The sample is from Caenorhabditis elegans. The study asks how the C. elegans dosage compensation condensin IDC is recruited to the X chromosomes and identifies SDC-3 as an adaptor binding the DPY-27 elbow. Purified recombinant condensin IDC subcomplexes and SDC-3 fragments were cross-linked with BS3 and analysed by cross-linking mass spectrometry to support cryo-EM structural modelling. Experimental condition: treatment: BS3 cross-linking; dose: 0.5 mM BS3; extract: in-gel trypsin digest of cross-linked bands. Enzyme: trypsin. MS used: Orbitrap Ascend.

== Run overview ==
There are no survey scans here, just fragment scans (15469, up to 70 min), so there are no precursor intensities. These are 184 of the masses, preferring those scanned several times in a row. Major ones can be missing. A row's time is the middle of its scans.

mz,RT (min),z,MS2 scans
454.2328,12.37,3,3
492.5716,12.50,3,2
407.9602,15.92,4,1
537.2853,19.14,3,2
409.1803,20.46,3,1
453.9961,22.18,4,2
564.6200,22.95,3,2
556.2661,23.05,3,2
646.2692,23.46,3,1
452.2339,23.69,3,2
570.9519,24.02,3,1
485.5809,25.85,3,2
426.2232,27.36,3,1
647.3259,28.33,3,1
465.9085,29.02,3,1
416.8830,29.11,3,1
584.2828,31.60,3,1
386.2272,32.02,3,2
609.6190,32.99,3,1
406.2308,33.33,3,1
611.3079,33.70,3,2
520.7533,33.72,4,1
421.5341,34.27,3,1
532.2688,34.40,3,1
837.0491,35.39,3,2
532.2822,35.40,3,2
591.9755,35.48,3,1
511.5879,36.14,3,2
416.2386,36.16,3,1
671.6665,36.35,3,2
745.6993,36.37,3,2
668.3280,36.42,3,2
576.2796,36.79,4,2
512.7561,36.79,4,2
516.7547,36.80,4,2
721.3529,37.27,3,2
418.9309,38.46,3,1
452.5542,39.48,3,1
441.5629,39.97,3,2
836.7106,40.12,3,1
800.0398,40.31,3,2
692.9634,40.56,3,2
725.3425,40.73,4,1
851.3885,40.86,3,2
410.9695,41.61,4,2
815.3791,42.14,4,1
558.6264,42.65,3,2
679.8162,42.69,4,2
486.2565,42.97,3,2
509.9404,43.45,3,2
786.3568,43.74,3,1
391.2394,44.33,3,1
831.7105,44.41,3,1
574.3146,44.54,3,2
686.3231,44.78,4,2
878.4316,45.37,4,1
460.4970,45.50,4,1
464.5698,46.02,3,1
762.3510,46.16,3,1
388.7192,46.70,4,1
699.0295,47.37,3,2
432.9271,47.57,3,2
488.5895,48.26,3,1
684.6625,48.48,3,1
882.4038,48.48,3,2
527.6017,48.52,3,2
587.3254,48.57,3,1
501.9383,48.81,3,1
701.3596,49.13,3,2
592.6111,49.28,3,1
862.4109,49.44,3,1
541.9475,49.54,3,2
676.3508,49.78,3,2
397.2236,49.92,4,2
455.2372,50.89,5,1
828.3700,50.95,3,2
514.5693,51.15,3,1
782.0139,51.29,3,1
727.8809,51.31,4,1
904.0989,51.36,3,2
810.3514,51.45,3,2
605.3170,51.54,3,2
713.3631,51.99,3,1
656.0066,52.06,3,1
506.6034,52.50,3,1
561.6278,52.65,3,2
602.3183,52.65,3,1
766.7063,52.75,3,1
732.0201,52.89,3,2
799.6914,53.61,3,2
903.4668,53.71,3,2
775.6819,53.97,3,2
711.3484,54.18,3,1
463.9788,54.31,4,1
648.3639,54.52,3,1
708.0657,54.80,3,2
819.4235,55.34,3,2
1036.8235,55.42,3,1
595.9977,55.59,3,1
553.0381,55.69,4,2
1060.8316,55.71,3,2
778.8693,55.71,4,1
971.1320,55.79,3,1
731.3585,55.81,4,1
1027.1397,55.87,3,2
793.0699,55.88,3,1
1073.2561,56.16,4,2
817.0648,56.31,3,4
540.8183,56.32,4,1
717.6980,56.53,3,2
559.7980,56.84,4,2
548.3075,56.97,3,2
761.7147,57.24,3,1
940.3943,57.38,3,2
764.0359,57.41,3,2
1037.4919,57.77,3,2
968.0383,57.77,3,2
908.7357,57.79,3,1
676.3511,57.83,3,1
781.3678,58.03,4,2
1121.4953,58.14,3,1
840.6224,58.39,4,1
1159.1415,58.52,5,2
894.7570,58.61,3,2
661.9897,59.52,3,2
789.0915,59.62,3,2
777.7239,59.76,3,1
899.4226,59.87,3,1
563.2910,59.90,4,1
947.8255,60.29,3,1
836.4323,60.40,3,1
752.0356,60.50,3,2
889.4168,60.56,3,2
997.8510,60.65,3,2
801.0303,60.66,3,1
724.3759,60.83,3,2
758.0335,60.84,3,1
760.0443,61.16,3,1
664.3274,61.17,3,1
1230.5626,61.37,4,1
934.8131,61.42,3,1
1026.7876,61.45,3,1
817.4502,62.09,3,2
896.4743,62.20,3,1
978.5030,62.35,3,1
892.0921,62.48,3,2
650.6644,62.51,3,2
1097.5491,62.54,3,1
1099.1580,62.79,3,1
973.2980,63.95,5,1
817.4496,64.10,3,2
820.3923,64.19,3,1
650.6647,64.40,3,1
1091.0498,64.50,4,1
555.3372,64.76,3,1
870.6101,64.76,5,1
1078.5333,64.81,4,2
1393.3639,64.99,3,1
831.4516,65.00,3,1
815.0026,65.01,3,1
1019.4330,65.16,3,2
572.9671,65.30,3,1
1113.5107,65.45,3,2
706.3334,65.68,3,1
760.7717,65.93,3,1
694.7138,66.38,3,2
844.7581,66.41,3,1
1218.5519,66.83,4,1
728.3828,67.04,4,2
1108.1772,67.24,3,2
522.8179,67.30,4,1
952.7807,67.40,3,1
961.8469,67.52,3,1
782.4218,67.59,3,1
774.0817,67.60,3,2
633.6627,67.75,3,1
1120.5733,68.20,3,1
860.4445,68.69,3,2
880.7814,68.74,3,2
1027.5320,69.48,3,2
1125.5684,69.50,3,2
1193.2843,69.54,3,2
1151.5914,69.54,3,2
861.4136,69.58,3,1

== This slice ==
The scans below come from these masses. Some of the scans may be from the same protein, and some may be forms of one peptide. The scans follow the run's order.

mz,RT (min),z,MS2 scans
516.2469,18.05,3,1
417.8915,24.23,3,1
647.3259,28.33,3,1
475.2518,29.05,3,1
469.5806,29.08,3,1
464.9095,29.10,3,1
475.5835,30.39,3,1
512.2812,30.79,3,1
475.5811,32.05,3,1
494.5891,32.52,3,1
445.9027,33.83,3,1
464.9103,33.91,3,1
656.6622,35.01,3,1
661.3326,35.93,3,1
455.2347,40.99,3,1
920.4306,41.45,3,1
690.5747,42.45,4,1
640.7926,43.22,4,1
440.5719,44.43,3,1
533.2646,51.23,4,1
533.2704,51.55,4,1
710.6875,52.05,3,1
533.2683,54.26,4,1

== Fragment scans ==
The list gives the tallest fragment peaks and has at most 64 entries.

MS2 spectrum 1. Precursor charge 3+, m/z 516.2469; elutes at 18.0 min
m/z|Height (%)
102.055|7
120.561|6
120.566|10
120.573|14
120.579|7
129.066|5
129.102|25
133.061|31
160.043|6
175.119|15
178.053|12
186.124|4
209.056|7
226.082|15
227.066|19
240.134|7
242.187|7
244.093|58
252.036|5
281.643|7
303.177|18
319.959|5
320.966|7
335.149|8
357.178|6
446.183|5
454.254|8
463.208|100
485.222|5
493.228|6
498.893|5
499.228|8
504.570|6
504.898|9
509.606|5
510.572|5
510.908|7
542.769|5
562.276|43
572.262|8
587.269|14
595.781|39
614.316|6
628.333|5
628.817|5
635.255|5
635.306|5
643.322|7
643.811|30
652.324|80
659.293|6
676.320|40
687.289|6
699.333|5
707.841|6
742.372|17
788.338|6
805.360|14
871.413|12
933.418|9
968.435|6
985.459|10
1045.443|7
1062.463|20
Peptide call: DQLKEQENVC[+57.0215]QR
Confidence: 99%
From: Chromosome condensation protein dpy-27 (dpy-27, P48996)
Ions assigned:
ion	m/z
y3	463.208
y10²⁺	652.324
b2	244.093
y4	562.276
y5	676.320
y9²⁺	595.781
y10-NH3²⁺	643.811
y8	1062.463
b2-NH3	227.066
y2	303.177
b6	742.372
b2-H2O	226.082
y1	175.119
y9-NH3²⁺	587.269
y6	805.360
b7	871.413
b8	985.459
y7	933.418
y8-NH3	1045.443
y10-H2O²⁺	643.322
int. LK	242.187
y4²⁺	281.643
Imm-E	102.055
parent-NH3³⁺+i	510.908
b3	357.178
y5-NH3	659.293
b8-NH3	968.435
y6-NH3	788.338
b5	614.316
y11-NH3²⁺	707.841
b8²⁺	493.228
y3-NH3	446.183
parent-NH3³⁺	510.572
b9²⁺	542.769

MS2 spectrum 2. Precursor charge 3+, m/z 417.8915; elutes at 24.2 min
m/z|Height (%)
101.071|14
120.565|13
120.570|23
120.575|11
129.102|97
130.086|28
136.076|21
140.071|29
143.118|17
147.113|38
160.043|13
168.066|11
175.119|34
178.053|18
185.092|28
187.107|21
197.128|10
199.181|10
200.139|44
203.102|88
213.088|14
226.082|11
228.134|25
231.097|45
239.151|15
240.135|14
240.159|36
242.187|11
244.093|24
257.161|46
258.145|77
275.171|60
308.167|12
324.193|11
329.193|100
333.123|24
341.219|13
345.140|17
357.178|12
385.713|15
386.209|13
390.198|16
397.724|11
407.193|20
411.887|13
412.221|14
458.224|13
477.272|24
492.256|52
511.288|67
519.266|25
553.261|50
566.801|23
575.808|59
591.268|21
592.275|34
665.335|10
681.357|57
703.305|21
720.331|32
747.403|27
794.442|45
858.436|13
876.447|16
Peptide call: TENLIKYDQK
Confidence: 99%
From: Chromosome condensation protein dpy-27 (dpy-27, P48996)
Ions assigned:
ion	m/z
y1-H2O	129.102
a2	203.102
y2-NH3	258.145
y8²⁺	511.288
y2	275.171
y9²⁺	575.808
y5	681.357
y4	553.261
y2-H2O	257.161
b2	231.097
y6	794.442
int. NL-CO	200.139
y1	147.113
y1-NH3	130.086
int. NL	228.134
int. EN	244.093
y9-H2O²⁺	566.801
Imm-Y	136.076
int. KYD	407.193
b3	345.140
y3	390.198
Imm-Q	101.071
parent-H2O³⁺+i	412.221
b2-H2O	213.088
b4	458.224
parent-H2O³⁺	411.887
int. NLI	341.219
int. ENL	357.178
y6²⁺	397.724
int. IK	242.187
int. EN-H2O	226.082

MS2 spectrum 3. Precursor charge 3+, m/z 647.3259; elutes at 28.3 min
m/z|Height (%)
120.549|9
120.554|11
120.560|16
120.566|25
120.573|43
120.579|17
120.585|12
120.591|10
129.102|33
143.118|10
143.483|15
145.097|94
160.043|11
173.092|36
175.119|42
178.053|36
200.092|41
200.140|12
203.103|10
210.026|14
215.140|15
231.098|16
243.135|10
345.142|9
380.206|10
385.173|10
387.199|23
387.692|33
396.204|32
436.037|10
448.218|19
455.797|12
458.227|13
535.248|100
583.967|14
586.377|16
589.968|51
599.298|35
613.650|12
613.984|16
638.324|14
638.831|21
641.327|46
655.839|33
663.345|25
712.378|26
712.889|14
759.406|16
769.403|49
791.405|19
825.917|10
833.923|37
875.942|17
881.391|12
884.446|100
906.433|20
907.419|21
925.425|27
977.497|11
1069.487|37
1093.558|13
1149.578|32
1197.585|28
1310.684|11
Peptide call: TATENLIKYDQKSSADR
Confidence: 99%
From: Chromosome condensation protein dpy-27 (dpy-27, P48996)
Ions assigned:
ion	m/z
y15²⁺	884.446
y5	535.248
a2	145.097
y15³⁺	589.968
y13²⁺	769.403
parent-H2O³⁺	641.327
y1	175.119
y14²⁺	833.923
y9	1069.487
b2	173.092
y10²⁺	599.298
y7-NH3²⁺	387.692
y11²⁺	655.839
b10	1149.578
y7²⁺	396.204
y10	1197.585
y12²⁺	712.378
y6	663.345
y7-H2O²⁺	387.199
y8	906.433
y7	791.405
y4	448.218
y15-NH3²⁺	875.942
int. TE	231.098
y16³⁺+i	613.984
int. TENL	458.227
y16³⁺	613.650
b15²⁺	825.917
int. TE-CO	203.103
b4-H2O	385.173
int. TEN	345.142

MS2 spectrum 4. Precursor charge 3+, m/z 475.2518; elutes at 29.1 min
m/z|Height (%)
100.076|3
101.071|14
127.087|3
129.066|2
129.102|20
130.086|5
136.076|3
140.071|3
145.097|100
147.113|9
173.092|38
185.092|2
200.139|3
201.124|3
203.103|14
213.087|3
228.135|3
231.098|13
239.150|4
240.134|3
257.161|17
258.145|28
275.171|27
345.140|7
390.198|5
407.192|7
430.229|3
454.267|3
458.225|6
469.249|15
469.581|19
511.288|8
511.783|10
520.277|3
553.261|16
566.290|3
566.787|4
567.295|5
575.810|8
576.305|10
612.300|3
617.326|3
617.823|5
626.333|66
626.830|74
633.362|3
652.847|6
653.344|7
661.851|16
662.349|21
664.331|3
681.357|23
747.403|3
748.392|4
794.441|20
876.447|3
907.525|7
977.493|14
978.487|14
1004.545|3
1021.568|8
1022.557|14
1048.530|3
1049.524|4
Relative to scan 2, this peptide measures about 172.08 Da heavier. The peaks in common include that scan's y1, y2, y3, y4, y5, y6, y8²⁺ and y9²⁺.
Peptide call: TATENLIKYDQK
Confidence: 99%
From: Chromosome condensation protein dpy-27 (dpy-27, P48996)
Ions assigned:
ion	m/z
a2	145.097
y10²⁺+i	626.830
y10²⁺	626.333
b2	173.092
y2-NH3	258.145
y2	275.171
y5	681.357
y11²⁺+i	662.349
y1-H2O	129.102
y6	794.441
parent-NH3³⁺	469.581
y2-H2O	257.161
y11²⁺	661.851
y4	553.261
parent-H2O³⁺	469.249
int. TE-CO	203.103
Imm-Q	101.071
int. TE	231.098
y1	147.113
y8	1021.568
y8²⁺	511.288
y9²⁺	575.810
y11-NH3²⁺	653.344
y7	907.525
int. TEN	345.140
int. KYD	407.192
int. TENL	458.225
y11-H2O²⁺	652.847
y10-NH3²⁺	617.823
y3	390.198
y9-NH3²⁺	567.295
y1-NH3	130.086
b10-H2O²⁺+i	566.787
b6-H2O	612.300
y7²⁺	454.267
b10-H2O²⁺	566.290
y5-NH3	664.331
Imm-Y	136.076
int. NL	228.135
y8-NH3	1004.545
int. TE-H2O	213.087
y10-H2O²⁺	617.326
int. NL-CO	200.139
int. IKYD	520.277

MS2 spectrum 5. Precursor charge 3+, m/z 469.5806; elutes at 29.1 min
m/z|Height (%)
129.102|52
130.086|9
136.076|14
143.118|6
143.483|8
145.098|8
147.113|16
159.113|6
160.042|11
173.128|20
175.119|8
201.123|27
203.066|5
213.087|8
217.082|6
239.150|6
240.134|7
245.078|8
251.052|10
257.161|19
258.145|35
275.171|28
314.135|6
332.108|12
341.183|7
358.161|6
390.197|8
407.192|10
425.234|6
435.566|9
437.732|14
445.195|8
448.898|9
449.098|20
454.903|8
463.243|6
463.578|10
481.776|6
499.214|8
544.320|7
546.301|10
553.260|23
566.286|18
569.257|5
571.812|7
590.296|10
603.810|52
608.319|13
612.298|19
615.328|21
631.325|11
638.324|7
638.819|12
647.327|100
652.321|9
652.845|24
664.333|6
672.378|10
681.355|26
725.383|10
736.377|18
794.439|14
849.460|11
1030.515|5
Peptide call: LSDELLQSM[+15.9949]RAK
Confidence: 99%
From: Chromosome condensation protein dpy-27 (dpy-27, P48996)
Ions assigned:
ion	m/z
y11²⁺	647.327
y10²⁺	603.810
y1-H2O	129.102
b2	201.123
y11-CH4SO²⁺	615.328
a2	173.128
y6	736.377
y1	147.113
y5	608.319
int. SDE	332.108
y11-NH3²⁺	638.819
y7	849.460
y6-CH4SO	672.378
y9²⁺	546.301
parent-H2O³⁺	463.578
y1-NH3	130.086
b4	445.195
y11-H2O²⁺	638.324
y5-CH4SO	544.320
y10-CH4SO²⁺	571.812
int. DEL	358.161
y7²⁺	425.234
y8²⁺	481.776

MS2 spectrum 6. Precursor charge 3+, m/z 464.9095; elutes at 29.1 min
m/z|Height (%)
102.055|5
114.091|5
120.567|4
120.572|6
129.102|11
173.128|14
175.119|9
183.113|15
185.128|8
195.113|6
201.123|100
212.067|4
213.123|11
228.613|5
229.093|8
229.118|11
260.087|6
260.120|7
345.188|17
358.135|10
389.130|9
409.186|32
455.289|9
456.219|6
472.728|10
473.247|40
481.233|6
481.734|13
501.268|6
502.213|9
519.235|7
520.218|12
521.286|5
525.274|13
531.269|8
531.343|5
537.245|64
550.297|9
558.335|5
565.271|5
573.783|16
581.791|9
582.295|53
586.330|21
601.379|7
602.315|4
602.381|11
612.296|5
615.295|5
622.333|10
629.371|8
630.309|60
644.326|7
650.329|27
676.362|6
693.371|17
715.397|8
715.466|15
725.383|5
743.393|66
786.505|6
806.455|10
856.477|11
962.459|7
Peptide call: KLSD[+57.0215]ELLQSM[+15.9949]R
Confidence: 45%
Next best: K[+57.0215]LSDELLQSM[+15.9949]R (prob. 20%)
The doubt is over which residue is modified.
From: Chromosome condensation protein dpy-27 (dpy-27, P48996), if the peptide is right
Ions assigned, assuming the first:
ion	m/z
b6	743.393
y4	537.245
b5	630.309
y4-CH4SO	473.247
y3	409.186
y5	650.329
y5-CH4SO	586.330
y3-CH4SO	345.188
y4-NH3	520.218
b7	856.477
y1	175.119
int. SD[+57.0215]E	389.130
int. LSD[+57.0215]E	502.213
a6	715.397
y4-H2O	519.235
y4-H2O²⁺	260.120
b4	501.268
b5-H2O	612.296
Imm-E	102.055
b6-H2O	725.383
a5	602.315

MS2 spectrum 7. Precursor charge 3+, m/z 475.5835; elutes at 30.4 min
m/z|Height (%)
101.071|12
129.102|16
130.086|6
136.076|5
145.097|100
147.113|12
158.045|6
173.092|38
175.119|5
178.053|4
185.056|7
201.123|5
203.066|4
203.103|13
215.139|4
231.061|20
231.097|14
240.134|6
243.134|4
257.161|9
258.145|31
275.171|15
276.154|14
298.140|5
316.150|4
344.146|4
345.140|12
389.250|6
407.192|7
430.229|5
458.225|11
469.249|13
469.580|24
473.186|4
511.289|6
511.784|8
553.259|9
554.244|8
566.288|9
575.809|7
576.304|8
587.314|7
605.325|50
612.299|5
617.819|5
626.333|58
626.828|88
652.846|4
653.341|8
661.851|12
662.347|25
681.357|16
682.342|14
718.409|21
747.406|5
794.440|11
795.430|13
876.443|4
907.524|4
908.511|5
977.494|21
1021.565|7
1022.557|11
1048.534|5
Peptide call: TATENLIKYDQK isolated at M+1
Confidence: 35%
Next best: TATEN[+0.9840]LIKYDQK (prob. 25%); TATENLIKYDQ[+0.9840]K (prob. 15%)
From: Chromosome condensation protein dpy-27 (dpy-27, P48996), if the peptide is right
Ions assigned, assuming the first:
ion	m/z
a2	145.097
y10²⁺+i	626.828
y10²⁺	626.333
b2	173.092
y2-NH3	258.145
y11²⁺+i	662.347
parent-NH3³⁺	469.580
y1-H2O	129.102
y5	681.357
y2	275.171
int. TE	231.097
parent-H2O³⁺	469.249
int. TE-CO	203.103
y11²⁺	661.851
y1	147.113
int. TEN	345.140
Imm-Q	101.071
y6	794.440
int. TENL	458.225
y2-H2O	257.161
b10-H2O²⁺	566.288
y4	553.259
y11-NH3²⁺	653.341
y9²⁺	575.809
y8	1021.565
int. KYD	407.192
y1-NH3	130.086
y8²⁺	511.289
b6-H2O	612.299
y10-NH3²⁺	617.819
Imm-Y	136.076
y7	907.524
y11-H2O²⁺	652.846

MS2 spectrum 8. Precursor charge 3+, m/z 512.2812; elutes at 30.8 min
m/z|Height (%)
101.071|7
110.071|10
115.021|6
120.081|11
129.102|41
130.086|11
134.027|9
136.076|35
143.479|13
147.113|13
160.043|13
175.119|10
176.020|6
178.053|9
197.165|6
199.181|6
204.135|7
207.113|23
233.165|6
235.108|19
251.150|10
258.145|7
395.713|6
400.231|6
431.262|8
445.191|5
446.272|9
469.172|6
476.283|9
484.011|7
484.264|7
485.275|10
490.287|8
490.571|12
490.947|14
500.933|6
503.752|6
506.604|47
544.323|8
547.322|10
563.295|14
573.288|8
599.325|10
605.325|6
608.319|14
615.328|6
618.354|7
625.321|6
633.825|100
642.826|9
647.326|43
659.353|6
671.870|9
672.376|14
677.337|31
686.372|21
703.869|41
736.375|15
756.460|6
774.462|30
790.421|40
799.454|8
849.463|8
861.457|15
Relative to scan 5, the neutral mass is about 128.10 Da heavier. Shared peaks include that scan's y1, y5, y6, y7 and y11²⁺. Moved by the same mass: that scan's b4 to 573.288 (b5 here).
Peptide call: KLSDELLQSM[+15.9949]RAK
Confidence: 99%
From: Chromosome condensation protein dpy-27 (dpy-27, P48996)
Ions assigned:
ion	m/z
parent-NH3³⁺	506.604
y11²⁺	647.326
y12²⁺	703.869
y1-H2O	129.102
b6	686.372
y6	736.375
y5	608.319
parent-CH4SO³⁺	490.947
y6-CH4SO	672.376
y1	147.113
y1-NH3	130.086
y12-CH4SO²⁺	671.870
b7	799.454
b5	573.288
y5-CH4SO	544.323
y7	849.463
Imm-Q	101.071
y11-CH4SO²⁺	615.328
b7²⁺	400.231
int. LSDE	445.191

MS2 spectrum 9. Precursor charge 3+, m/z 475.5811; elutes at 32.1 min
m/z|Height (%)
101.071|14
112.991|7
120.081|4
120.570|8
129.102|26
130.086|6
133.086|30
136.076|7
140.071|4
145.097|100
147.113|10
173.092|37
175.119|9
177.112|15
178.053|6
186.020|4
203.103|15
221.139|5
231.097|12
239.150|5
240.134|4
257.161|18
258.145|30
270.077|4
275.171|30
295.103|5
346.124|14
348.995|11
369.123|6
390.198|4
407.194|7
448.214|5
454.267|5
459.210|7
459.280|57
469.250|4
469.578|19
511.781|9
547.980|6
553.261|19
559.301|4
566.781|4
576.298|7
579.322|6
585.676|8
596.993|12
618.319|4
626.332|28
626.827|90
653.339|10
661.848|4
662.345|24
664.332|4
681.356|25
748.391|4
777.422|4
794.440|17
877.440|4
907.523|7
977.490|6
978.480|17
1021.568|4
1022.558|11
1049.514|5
Against scan 4, this peptide measures about 0.99 Da heavier. Shared peaks include that scan's y1, y2, y3, y4, y5, y6, y7 and y7²⁺. Shifted by that mass, divided by the ion's charge: scan 4's y8 to 1022.558, y8²⁺ to 511.781, y9²⁺ to 576.298, y10²⁺ to 626.827, y11²⁺ to 662.345.
Peptide call: TATEN[+0.9840]LIKYDQK
Confidence: 98%
From: Chromosome condensation protein dpy-27 (dpy-27, P48996)
Ions assigned:
ion	m/z
a2	145.097
y10²⁺	626.827
b2	173.092
y2-NH3	258.145
y2	275.171
y1-H2O	129.102
y5	681.356
y11²⁺	662.345
parent-H2O³⁺	469.578
y4	553.261
y2-H2O	257.161
y6	794.440
int. TE-CO	203.103
int. TEN[+0.9840]	346.124
Imm-Q	101.071
int. TE	231.097
y8	1022.558
y1	147.113
y11-H2O²⁺	653.339
y8²⁺	511.781
y9²⁺	576.298
int. KYD	407.194
Imm-Y	136.076
int. TEN[+0.9840]L	459.210
y7	907.523
y1-NH3	130.086
y7²⁺	454.267
y5-NH3	664.332
y3	390.198
b10-H2O²⁺	566.781

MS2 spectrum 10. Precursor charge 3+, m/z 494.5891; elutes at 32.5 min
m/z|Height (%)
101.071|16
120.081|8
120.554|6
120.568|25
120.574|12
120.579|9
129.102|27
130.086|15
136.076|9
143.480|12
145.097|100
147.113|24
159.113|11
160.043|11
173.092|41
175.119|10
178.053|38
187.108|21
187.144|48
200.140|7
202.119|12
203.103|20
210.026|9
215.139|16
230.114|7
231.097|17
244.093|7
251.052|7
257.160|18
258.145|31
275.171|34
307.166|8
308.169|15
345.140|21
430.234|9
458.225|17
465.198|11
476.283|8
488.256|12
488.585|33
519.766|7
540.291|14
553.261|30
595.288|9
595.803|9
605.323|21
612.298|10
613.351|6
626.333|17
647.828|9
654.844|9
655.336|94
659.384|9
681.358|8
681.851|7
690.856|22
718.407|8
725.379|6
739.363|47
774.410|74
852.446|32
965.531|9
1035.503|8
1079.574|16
Relative to scan 4, this peptide measures about 58.01 Da heavier. The peaks in common include that scan's b2, y1, y2 and y4. Shifted by that mass, divided by the ion's charge: scan 4's y5 to 739.363, y6 to 852.446, y7 to 965.531, y8 to 1079.574, y8²⁺ to 540.291.
Peptide call: TATENLIK[+58.0055]YDQK
Confidence: 75%
From: Chromosome condensation protein dpy-27 (dpy-27, P48996), if the peptide is right
Ions assigned:
ion	m/z
a2	145.097
y10²⁺	655.336
y5	739.363
b2	173.092
y2	275.171
parent-H2O³⁺	488.585
y6	852.446
y2-NH3	258.145
y4	553.261
y1-H2O	129.102
y1	147.113
y11²⁺	690.856
int. TEN	345.140
int. TE-CO	203.103
y2-H2O	257.160
int. TE	231.097
int. TENL	458.225
y8	1079.574
Imm-Q	101.071
y1-NH3	130.086
y8²⁺	540.291
int. K[+58.0055]YD	465.198
b6-H2O	612.298
b10-H2O²⁺	595.288
Imm-Y	136.076
y7	965.531
y9-H2O²⁺	595.803
y11-H2O²⁺	681.851
int. EN	244.093
b7-H2O	725.379

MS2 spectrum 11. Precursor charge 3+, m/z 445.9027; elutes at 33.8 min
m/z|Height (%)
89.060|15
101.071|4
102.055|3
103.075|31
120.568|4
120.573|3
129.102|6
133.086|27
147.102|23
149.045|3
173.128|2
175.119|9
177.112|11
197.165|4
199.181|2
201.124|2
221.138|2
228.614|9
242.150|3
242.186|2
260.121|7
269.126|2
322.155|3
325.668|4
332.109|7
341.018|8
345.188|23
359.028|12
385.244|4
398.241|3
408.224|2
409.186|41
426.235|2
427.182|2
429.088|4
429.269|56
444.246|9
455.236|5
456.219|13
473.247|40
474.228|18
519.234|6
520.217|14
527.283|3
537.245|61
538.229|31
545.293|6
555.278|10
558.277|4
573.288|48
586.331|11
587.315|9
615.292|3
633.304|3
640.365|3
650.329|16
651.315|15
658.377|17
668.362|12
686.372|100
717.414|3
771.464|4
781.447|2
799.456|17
Compared with scan 8, this peptide measures about 199.14 Da lighter. Recurring here: scan 8's b5, b6 and b7. Shifted by that mass: scan 8's y5 to 409.186 (y3 here), y6 to 537.245 (y4 here), y7 to 650.329 (y5 here).
Peptide call: KLSDELLQSM[+15.9949]R
Confidence: 99%
From: Chromosome condensation protein dpy-27 (dpy-27, P48996)
Ions assigned:
ion	m/z
b6	686.372
y4	537.245
b5	573.288
y3	409.186
y4-CH4SO	473.247
y3-CH4SO	345.188
a6	658.377
b7	799.456
y5	650.329
y4-NH3	520.217
b6-H2O	668.362
y5-CH4SO	586.331
b5-H2O	555.278
b4	444.246
y1	175.119
y4-H2O²⁺	260.121
int. SDE	332.109
a5	545.293
y4-H2O	519.234
Imm-Q	101.071
y5²⁺	325.668
a7	771.464
y2	322.155
y5-NH3	633.304
int. LQ	242.150
Imm-E	102.055
y4²⁺	269.126
b4-H2O	426.235
b7-H2O	781.447
int. LS-CO	173.128
b2	242.186
int. LS	201.124

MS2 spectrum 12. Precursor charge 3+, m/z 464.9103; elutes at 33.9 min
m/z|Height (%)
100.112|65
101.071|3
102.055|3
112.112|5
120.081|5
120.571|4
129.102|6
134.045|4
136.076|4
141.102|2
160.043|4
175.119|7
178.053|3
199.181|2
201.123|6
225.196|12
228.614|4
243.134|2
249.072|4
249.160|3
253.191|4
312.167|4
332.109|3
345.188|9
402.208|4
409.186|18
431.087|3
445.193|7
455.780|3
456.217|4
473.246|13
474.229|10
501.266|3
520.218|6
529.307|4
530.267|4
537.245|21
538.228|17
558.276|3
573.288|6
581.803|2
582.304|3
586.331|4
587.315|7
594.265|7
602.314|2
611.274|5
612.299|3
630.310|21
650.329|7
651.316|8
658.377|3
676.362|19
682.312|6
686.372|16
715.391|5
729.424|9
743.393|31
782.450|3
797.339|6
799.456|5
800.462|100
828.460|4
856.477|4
Against scan 11, the neutral mass is about 57.02 Da heavier. Recurring here: scan 11's y1, y3, y4 and y5. Moved by the same mass: that scan's b4 to 501.266, b5 to 630.310, b6 to 743.393, b7 to 856.477.
Peptide call: KLSD[+57.0215]ELLQSM[+15.9949]R
Confidence: 60%
Next best: K[+57.0215]LSDELLQSM[+15.9949]R (prob. 5%)
The doubt is over which residue is modified.
From: Chromosome condensation protein dpy-27 (dpy-27, P48996), if the peptide is right
Ions assigned, assuming the first:
ion	m/z
b6	743.393
b5	630.310
y4	537.245
y3	409.186
y4-CH4SO	473.246
y3-CH4SO	345.188
y5	650.329
y1	175.119
y4-NH3	520.218
b7	856.477
y5-CH4SO	586.331
y7-CH4SO	828.460
Imm-Q	101.071
b5-H2O	612.299
b4	501.266
Imm-E	102.055
a5	602.314

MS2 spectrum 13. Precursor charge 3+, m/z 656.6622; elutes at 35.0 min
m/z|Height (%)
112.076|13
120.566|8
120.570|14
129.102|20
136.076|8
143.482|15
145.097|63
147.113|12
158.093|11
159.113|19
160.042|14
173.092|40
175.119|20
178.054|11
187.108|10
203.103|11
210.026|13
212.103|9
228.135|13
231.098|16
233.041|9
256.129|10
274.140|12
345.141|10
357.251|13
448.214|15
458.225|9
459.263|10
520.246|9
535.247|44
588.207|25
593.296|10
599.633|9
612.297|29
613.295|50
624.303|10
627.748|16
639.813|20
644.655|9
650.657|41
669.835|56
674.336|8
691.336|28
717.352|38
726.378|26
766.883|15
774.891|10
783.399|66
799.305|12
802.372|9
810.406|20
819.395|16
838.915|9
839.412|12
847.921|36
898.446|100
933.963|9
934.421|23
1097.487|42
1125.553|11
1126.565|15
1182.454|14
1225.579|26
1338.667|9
Compared with scan 3, the neutral mass is about 28.01 Da heavier. The peaks in common include that scan's b2, y1, y4 and y5. Moved by the same mass, divided by the ion's charge: scan 3's y7 to 819.395, y8 to 934.421, y9 to 1097.487, y10 to 1225.579, y10²⁺ to 613.295.
Peptide call: TATENLIKYDQK[+27.9949]SSADR
Confidence: 85%
From: Chromosome condensation protein dpy-27 (dpy-27, P48996)
Ions assigned:
ion	m/z
y15²⁺	898.446
y13²⁺	783.399
a2	145.097
y11²⁺	669.835
y10²⁺	613.295
y5	535.247
y9	1097.487
parent-H2O³⁺	650.657
b2	173.092
y14²⁺	847.921
b6-H2O	612.297
y6	691.336
y10	1225.579
y12²⁺	726.378
y8	934.421
y1	175.119
y7	819.395
int. TE	231.098
y4	448.214
int. NL	228.135
y14-NH3²⁺	839.412
b3	274.140
int. TE-CO	203.103
y1-NH3	158.093
b3-H2O	256.129
y13-NH3²⁺	774.891
int. TEN	345.141
y14-H2O²⁺	838.915
y7-NH3	802.372
int. TENL	458.225
y16²⁺	933.963
y11	1338.667
Imm-Y	136.076

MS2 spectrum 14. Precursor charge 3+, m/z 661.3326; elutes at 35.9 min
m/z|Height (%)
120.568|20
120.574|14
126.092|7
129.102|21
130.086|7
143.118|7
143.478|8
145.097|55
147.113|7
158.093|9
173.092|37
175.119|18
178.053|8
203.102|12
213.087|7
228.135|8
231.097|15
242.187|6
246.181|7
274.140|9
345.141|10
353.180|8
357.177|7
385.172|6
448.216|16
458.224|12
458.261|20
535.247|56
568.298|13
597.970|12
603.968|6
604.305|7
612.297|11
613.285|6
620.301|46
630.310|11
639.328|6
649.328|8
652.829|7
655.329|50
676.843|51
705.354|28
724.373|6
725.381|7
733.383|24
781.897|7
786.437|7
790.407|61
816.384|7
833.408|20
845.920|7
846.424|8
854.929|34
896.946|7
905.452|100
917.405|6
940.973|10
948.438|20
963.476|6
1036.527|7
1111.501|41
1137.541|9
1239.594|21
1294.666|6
Relative to scan 3, the neutral mass is about 42.02 Da heavier. Recurring here: that scan's b2, y1, y4 and y5. Moved by the same mass: that scan's y6 to 705.354, y7 to 833.408, y8 to 948.438, y9 to 1111.501, y10 to 1239.594.
Peptide call: TATENLIKYDQK[+42.0106]SSADR
Confidence: 90%
From: Chromosome condensation protein dpy-27 (dpy-27, P48996)
Ions assigned:
ion	m/z
y15²⁺	905.452
y13²⁺	790.407
y5	535.247
a2	145.097
y11²⁺	676.843
parent-H2O³⁺	655.329
y10²⁺	620.301
y9	1111.501
b2	173.092
y14²⁺	854.929
y6	705.354
y12²⁺	733.383
y10	1239.594
y8	948.438
y7	833.408
y1	175.119
y4	448.216
int. TE	231.097
int. TE-CO	203.102
int. TENL	458.224
b6-H2O	612.297
b6	630.310
int. TEN	345.141
y16²⁺	940.973
y1-NH3	158.093
b3	274.140
y6²⁺	353.180
y14-H2O²⁺+i	846.424
int. NL	228.135
Imm-K(ac)-NH3	126.092
y13-NH3²⁺	781.897
y15³⁺+i	604.305
y7-NH3	816.384
b7-H2O	725.381
int. TE-H2O	213.087
y15-NH3²⁺	896.946
y14-H2O²⁺	845.920
Imm-K(ac)	143.118
int. ENL	357.177
b6-NH3	613.285
b12²⁺	724.373
b4-H2O	385.172
y15³⁺	603.968
b11²⁺	639.328
int. IK	242.187

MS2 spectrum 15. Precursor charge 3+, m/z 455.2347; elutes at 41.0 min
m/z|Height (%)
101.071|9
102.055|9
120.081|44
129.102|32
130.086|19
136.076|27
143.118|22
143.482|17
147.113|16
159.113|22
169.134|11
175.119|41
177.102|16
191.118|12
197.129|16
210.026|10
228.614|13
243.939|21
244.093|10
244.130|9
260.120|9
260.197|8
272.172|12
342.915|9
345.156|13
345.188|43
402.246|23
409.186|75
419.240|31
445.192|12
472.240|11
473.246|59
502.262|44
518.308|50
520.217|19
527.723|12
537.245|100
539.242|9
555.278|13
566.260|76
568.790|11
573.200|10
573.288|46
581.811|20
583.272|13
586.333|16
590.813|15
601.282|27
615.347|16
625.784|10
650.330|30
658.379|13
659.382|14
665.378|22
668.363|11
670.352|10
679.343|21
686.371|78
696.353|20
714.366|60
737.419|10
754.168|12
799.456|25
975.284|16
Relative to scan 11, this peptide measures about 28.00 Da heavier. Shared peaks include scan 11's y1, y3, y4 and y5. Shifted by that mass: that scan's b4 to 472.240, b5 to 601.282, b6 to 714.366.
Peptide call: KLS[+27.9949]DELLQSM[+15.9949]R
Confidence: 70%
Next best: K[+27.9949]LSDELLQSM[+15.9949]R (prob. 10%)
The doubt is over which residue is modified.
From: Chromosome condensation protein dpy-27 (dpy-27, P48996), if the peptide is right
Ions assigned, assuming the first:
ion	m/z
y4	537.245
a6	686.371
y3	409.186
b6	714.366
y4-CH4SO	473.246
a5	573.288
y3-CH4SO	345.188
y1	175.119
y5	650.330
b5	601.282
b6-H2O	696.353
y4-NH3	520.217
y5-CH4SO	586.333
b5-H2O	583.272
b4	472.240
y4-H2O²⁺	260.120
Imm-E	102.055
Imm-Q	101.071

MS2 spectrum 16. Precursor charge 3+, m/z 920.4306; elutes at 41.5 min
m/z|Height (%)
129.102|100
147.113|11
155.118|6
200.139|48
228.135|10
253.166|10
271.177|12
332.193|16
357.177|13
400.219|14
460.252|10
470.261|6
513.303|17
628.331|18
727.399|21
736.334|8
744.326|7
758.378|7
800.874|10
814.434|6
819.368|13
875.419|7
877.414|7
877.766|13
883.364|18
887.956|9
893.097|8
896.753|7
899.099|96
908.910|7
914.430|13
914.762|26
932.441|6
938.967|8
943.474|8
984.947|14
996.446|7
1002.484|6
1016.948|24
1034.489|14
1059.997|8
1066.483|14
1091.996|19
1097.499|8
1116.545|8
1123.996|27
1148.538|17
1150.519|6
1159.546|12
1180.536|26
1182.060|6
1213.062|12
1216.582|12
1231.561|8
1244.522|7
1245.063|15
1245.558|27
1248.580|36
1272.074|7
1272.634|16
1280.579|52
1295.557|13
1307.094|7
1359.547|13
Peptide call: AKAELDVSESELKDM[+15.9949]TIMM[+31.9898]EQGQK
Confidence: 55%
Next best: AKAELDVSESELKDM[+15.9949]TIM[+31.9898]MEQGQK (prob. 35%)
The doubt is over which residue is modified.
From: Chromosome condensation protein dpy-27 (dpy-27, P48996)
Ions assigned, assuming the first:
ion	m/z
y1-H2O	129.102
parent-CH4SO³⁺	899.099
y22²⁺	1280.579
b2	200.139
y22-CH4SO²⁺	1248.580
y19²⁺	1123.996
y21²⁺+i	1245.558
parent-NH3³⁺	914.762
y20²⁺	1180.536
y17²⁺	1016.948
b7	727.399
y19-CH4SO²⁺	1091.996
b6	628.331
y7	883.364
y20-CH4SO²⁺	1148.538
b5	513.303
b12	1272.634
y3	332.193
y21²⁺	1245.063
y18²⁺	1066.483
y18-CH4SO²⁺	1034.489
b4	400.219
y17-CH4SO²⁺	984.947
y11	1359.547
parent-H2O³⁺	914.430
y11-CH4SO	1295.557
y21-CH4SO²⁺	1213.062
b11	1159.546
b3	271.177
y1	147.113
y4	460.252
b3-H2O	253.166
y13²⁺	800.874
b17²⁺	938.967
b9	943.474
y9	1097.499
y23³⁺	896.753
b14²⁺	758.378
y12²⁺	744.326
y8	996.446
y10	1244.522
y22-NH3²⁺	1272.074
y15²⁺	908.910
b23²⁺	1307.094
b20²⁺	1150.519
b8	814.434

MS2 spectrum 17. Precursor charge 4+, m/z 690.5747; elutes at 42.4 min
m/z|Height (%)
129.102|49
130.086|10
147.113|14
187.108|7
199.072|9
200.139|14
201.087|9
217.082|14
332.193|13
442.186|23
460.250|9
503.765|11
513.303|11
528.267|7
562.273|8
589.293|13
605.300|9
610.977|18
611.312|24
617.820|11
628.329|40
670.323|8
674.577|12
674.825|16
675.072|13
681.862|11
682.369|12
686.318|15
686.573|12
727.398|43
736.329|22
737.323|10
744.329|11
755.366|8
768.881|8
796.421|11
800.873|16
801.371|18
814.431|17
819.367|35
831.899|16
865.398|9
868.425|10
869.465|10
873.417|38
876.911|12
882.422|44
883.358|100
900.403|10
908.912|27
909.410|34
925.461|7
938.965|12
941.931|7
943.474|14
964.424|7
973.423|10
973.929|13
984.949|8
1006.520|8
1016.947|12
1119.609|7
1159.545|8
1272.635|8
Peptide call: AKAELDVSESELKDM[+15.9949]TIMM[+31.9898]EQGQK
Confidence: 55%
Next best: AKAELDVSESELKDM[+15.9949]TIM[+31.9898]MEQGQK (prob. 30%)
The doubt is over which residue is modified.
From: Chromosome condensation protein dpy-27 (dpy-27, P48996)
Ions assigned, assuming the first:
ion	m/z
y7	883.358
y1-H2O	129.102
b16²⁺	882.422
b7	727.398
b6	628.329
b16-H2O²⁺	873.417
y15²⁺+i	909.410
y15²⁺	908.912
y7²⁺	442.186
y13²⁺+i	801.371
b8	814.431
y13²⁺	800.873
parent-CH4SO⁴⁺+i	674.825
b15²⁺	831.899
parent-NH3⁴⁺	686.318
y1	147.113
b9	943.474
b2	200.139
int. SE	217.082
y3	332.193
parent-CH4SO⁴⁺+2i	675.072
y16²⁺+i	973.929
y5	589.293
y17²⁺	1016.947
y15-CH4SO²⁺	876.911
parent-NH3⁴⁺+i	686.573
parent-CH4SO⁴⁺	674.577
b17²⁺	938.965
y12²⁺	744.329
b5	513.303
b8-H2O	796.421
y1-NH3	130.086
y15-NH3²⁺	900.403
y16²⁺	973.423
int. SE-H2O	199.072
int. AE	201.087
y4	460.250
y14²⁺	865.398
y17-CH4SO²⁺	984.949
b12	1272.635
b11	1159.545
int. VS	187.108
b9-H2O	925.461
y16-H2O²⁺	964.424

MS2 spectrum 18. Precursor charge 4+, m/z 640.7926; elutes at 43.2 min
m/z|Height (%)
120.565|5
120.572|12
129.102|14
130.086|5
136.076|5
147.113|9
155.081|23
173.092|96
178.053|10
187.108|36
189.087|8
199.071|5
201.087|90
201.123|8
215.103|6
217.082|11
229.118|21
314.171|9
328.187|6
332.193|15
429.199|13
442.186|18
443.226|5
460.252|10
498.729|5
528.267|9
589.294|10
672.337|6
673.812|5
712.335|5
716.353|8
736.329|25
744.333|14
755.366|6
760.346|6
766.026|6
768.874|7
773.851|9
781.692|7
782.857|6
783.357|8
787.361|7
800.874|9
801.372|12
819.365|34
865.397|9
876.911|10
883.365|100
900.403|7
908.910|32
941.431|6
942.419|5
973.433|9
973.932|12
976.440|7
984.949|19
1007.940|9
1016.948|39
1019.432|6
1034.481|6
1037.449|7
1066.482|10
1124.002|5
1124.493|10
Peptide call: AELDVSESELKDM[+15.9949]TIM[+31.9898]MEQGQK
Confidence: 50%
Next best: AELDVSESELKDM[+15.9949]TIMM[+31.9898]EQGQK (prob. 35%)
The doubt is over which residue is modified.
From: Chromosome condensation protein dpy-27 (dpy-27, P48996)
Ions assigned, assuming the first:
ion	m/z
y7	883.365
a2	173.092
b2	201.087
y17²⁺	1016.948
int. VS	187.108
y15²⁺	908.910
int. LD	229.118
y17-CH4SO²⁺	984.949
y7²⁺	442.186
y3	332.193
y1-H2O	129.102
b4	429.199
y16²⁺+i	973.932
y13²⁺+i	801.372
int. SE	217.082
y15-CH4SO²⁺	876.911
y5	589.294
y4	460.252
y18²⁺	1066.482
y13²⁺	800.874
b3	314.171
y16²⁺	973.433
b5	528.267
b14-H2O²⁺	773.851
y1	147.113
y14²⁺	865.397
y17-H2O²⁺	1007.940
int. LD-CO	201.123
int. SE-CO	189.087
b14²⁺+i	783.357
y13-CH4SO²⁺	768.874
y20³⁺	787.361
y15-NH3²⁺	900.403
int. DV	215.103
b14²⁺	782.857
int. LDV	328.187
y18-CH4SO²⁺	1034.481
y16-CH4SO²⁺	941.431
y1-NH3	130.086
y4-NH3	443.226
y19²⁺	1124.002
y8²⁺	498.729
int. SE-H2O	199.071

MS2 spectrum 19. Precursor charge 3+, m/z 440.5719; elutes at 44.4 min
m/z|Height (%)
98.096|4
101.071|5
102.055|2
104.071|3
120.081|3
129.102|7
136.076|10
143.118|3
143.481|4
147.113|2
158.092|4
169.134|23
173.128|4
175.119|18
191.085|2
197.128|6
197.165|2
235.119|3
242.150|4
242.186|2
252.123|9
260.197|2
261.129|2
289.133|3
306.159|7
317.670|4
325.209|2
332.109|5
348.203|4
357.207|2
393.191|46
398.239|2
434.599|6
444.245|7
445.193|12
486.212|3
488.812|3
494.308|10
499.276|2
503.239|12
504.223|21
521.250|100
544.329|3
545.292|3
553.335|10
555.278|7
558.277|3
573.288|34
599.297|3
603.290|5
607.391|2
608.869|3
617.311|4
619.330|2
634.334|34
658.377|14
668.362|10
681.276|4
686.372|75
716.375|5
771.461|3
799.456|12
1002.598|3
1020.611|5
Against scan 11, the neutral mass is about 15.99 Da lighter. The peaks in common include scan 11's b2, b4, b5, b6, b7 and y1. Shifted by that mass, divided by the ion's charge: scan 11's y2 to 306.159, y3 to 393.191, y4 to 521.250, y4²⁺ to 261.129, y5 to 634.334.
Peptide call: KLSDELLQSMR
Confidence: 99%
From: Chromosome condensation protein dpy-27 (dpy-27, P48996)
Ions assigned:
ion	m/z
y4	521.250
b6	686.372
y3	393.191
b5	573.288
y5	634.334
y4-NH3	504.223
y1	175.119
a6	658.377
b7	799.456
y4-H2O	503.239
int. LSDE	445.193
b6-H2O	668.362
y4-H2O²⁺	252.123
y2	306.159
b5-H2O	555.278
b4	444.245
int. SDE	332.109
Imm-Q	101.071
y1-NH3	158.092
y5²⁺	317.670
y5-NH3	617.311
int. LQ	242.150
a5	545.292
a7	771.461
y2-NH3	289.133
b2	242.186
y4²⁺	261.129
Imm-E	102.055

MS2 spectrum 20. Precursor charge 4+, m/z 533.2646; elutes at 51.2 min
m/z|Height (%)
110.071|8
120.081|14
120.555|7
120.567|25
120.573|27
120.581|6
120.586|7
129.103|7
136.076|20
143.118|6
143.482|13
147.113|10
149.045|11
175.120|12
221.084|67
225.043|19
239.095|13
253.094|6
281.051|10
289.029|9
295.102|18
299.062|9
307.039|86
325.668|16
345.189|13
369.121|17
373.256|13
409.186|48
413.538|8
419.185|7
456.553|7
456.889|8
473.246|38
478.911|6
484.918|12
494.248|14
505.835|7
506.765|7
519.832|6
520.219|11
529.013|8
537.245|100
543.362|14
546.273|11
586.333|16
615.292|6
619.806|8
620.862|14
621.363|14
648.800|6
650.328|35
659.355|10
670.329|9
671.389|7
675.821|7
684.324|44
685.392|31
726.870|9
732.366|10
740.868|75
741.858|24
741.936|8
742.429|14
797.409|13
Peptide call: HDDLEKK[+57.0215]LSDELLQSM[+15.9949]R
Confidence: 15%
Next best: HDDLEK[+57.0215]KLSDELLQSM[+15.9949]R (prob. 15%); HDDLEKKLSD[+57.0215]ELLQSM[+15.9949]R (prob. 5%)
The doubt is over which residue is modified.
From: Chromosome condensation protein dpy-27 (dpy-27, P48996), if the peptide is right
Ions assigned, assuming the first:
ion	m/z
y4	537.245
b12²⁺	740.868
y3	409.186
b11²⁺	684.324
y4-CH4SO	473.246
y5	650.328
y5²⁺	325.668
y5-CH4SO	586.333
b12³⁺	494.248
y3-CH4SO	345.189
b13²⁺	797.409
y1	175.120
y4-NH3	520.219
parent-NH3⁴⁺	529.013
Imm-H	110.071
b10³⁺	413.538
b10²⁺	619.806
b11³⁺+i	456.889
b11³⁺	456.553
b2	253.094

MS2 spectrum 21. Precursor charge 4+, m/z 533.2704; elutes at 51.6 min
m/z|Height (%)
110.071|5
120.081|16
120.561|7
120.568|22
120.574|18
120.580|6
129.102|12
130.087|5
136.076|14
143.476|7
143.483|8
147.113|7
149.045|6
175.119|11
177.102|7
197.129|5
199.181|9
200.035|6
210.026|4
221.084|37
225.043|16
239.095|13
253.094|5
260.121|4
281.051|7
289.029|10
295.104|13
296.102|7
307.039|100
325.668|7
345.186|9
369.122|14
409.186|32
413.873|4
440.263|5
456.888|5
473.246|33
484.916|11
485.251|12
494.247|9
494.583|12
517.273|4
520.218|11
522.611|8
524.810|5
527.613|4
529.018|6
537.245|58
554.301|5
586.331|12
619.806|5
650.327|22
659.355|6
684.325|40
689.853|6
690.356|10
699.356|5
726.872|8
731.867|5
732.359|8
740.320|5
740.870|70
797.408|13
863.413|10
Peptide call: HDDLEKK[+57.0215]LSDELLQSM[+15.9949]R
Confidence: 15%
Next best: HDDLEK[+57.0215]KLSDELLQSM[+15.9949]R (prob. 15%); HDDLEKKLSD[+57.0215]ELLQSM[+15.9949]R (prob. 5%)
The doubt is over which residue is modified.
From: Chromosome condensation protein dpy-27 (dpy-27, P48996), if the peptide is right
Ions assigned, assuming the first:
ion	m/z
b12²⁺	740.870
y4	537.245
b11²⁺	684.325
y4-CH4SO	473.246
y3	409.186
y5	650.327
b13²⁺	797.408
b12³⁺+i	494.583
y5-CH4SO	586.331
y1	175.119
y4-NH3	520.218
y3-CH4SO	345.186
b12³⁺	494.247
b12-NH3²⁺	732.359
y5²⁺	325.668
b12-H2O²⁺	731.867
Imm-H	110.071
b2	253.094
b10²⁺	619.806
y4-H2O²⁺	260.121

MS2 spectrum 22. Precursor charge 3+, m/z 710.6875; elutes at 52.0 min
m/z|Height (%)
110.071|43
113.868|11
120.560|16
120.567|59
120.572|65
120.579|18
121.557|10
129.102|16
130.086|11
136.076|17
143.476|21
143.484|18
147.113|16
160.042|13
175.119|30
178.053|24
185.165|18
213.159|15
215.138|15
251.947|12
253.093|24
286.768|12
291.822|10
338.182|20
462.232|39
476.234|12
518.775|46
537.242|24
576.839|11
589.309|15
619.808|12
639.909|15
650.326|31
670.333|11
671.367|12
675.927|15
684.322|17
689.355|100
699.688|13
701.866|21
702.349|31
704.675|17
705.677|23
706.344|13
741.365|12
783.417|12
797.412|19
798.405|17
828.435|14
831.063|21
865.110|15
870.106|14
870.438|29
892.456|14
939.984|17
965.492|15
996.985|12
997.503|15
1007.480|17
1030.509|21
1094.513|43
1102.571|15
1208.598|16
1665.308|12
Peptide call: HDDLEKK[+57.0215]LSDELLQSM[+15.9949]R
Confidence: 30%
Next best: HDDLEK[+57.0215]KLSDELLQSM[+15.9949]R (prob. 25%); HDD[+57.0215]LEKKLSDELLQSM[+15.9949]R (prob. 10%); HDDLE[+57.0215]KKLSDELLQSM[+15.9949]R (prob. 5%)
The doubt is over which residue is modified.
From: Chromosome condensation protein dpy-27 (dpy-27, P48996), if the peptide is right
Ions assigned, assuming the first:
ion	m/z
parent-CH4SO³⁺	689.355
b8²⁺	518.775
y9	1094.513
Imm-H	110.071
b7²⁺	462.232
y5	650.326
y1	175.119
y4	537.242
b2	253.093
y9-CH4SO	1030.509
b13²⁺	797.412
y8	1007.480
b11²⁺	684.322
parent-H2O³⁺	704.675
y7	892.456
y16²⁺	996.985
b10²⁺	619.808

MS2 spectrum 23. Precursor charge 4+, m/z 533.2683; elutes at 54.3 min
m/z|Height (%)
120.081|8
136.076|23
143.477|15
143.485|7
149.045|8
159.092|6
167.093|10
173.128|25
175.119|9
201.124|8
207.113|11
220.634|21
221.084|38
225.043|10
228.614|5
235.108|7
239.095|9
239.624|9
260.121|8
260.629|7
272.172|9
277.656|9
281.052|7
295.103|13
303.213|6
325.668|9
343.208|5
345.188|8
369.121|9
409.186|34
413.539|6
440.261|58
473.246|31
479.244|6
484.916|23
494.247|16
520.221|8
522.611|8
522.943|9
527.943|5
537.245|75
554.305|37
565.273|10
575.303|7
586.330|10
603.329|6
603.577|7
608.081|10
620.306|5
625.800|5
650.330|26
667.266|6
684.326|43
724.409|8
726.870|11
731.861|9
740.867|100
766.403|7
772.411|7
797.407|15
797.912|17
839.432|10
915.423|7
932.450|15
Peptide call: no reliable match

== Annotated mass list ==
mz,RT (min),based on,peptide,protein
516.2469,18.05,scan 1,DQLKEQENVC[+57.0215]QR,dpy-27
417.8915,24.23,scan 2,TENLIKYDQK,dpy-27
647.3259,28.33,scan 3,TATENLIKYDQKSSADR,dpy-27
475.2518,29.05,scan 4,TATENLIKYDQK,dpy-27
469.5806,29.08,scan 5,LSDELLQSM[+15.9949]RAK,dpy-27
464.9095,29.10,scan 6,KLSD[+57.0215]ELLQSM[+15.9949]R (only a guess),"dpy-27, if the peptide is right"
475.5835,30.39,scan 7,TATENLIKYDQK isolated at M+1 (only a guess),"dpy-27, if the peptide is right"
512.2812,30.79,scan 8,KLSDELLQSM[+15.9949]RAK,dpy-27
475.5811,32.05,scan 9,TATEN[+0.9840]LIKYDQK,dpy-27
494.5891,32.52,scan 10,TATENLIK[+58.0055]YDQK (uncertain),"dpy-27, if the peptide is right"
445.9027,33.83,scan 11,KLSDELLQSM[+15.9949]R,dpy-27
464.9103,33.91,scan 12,KLSD[+57.0215]ELLQSM[+15.9949]R (uncertain),"dpy-27, if the peptide is right"
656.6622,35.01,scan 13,TATENLIKYDQK[+27.9949]SSADR,dpy-27
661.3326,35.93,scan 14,TATENLIKYDQK[+42.0106]SSADR,dpy-27
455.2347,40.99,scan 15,KLS[+27.9949]DELLQSM[+15.9949]R (uncertain),"dpy-27, if the peptide is right"
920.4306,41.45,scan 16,AKAELDVSESELKDM[+15.9949]TIMM[+31.9898]EQGQK (site uncertain),dpy-27
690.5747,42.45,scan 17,AKAELDVSESELKDM[+15.9949]TIMM[+31.9898]EQGQK (site uncertain),dpy-27
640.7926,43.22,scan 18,AELDVSESELKDM[+15.9949]TIM[+31.9898]MEQGQK (site uncertain),dpy-27
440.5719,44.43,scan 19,KLSDELLQSMR,dpy-27
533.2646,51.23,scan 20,HDDLEKK[+57.0215]LSDELLQSM[+15.9949]R (only a guess),"dpy-27, if the peptide is right"
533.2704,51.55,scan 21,HDDLEKK[+57.0215]LSDELLQSM[+15.9949]R (only a guess),"dpy-27, if the peptide is right"
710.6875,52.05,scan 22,HDDLEKK[+57.0215]LSDELLQSM[+15.9949]R (only a guess),"dpy-27, if the peptide is right"
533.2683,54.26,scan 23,unlabelled,-

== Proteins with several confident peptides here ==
- Scans 1, 2, 3, 4, 5, 8, 9, 11, 13, 14, 16, 17, 18 and 19: 9 peptides of Chromosome condensation protein dpy-27 (dpy-27, P48996). These scans cover residues 456-484 and 493-527 of its 1469 residues. Scans 6, 7, 10, 12, 15, 20, 21 and 22 may belong here too.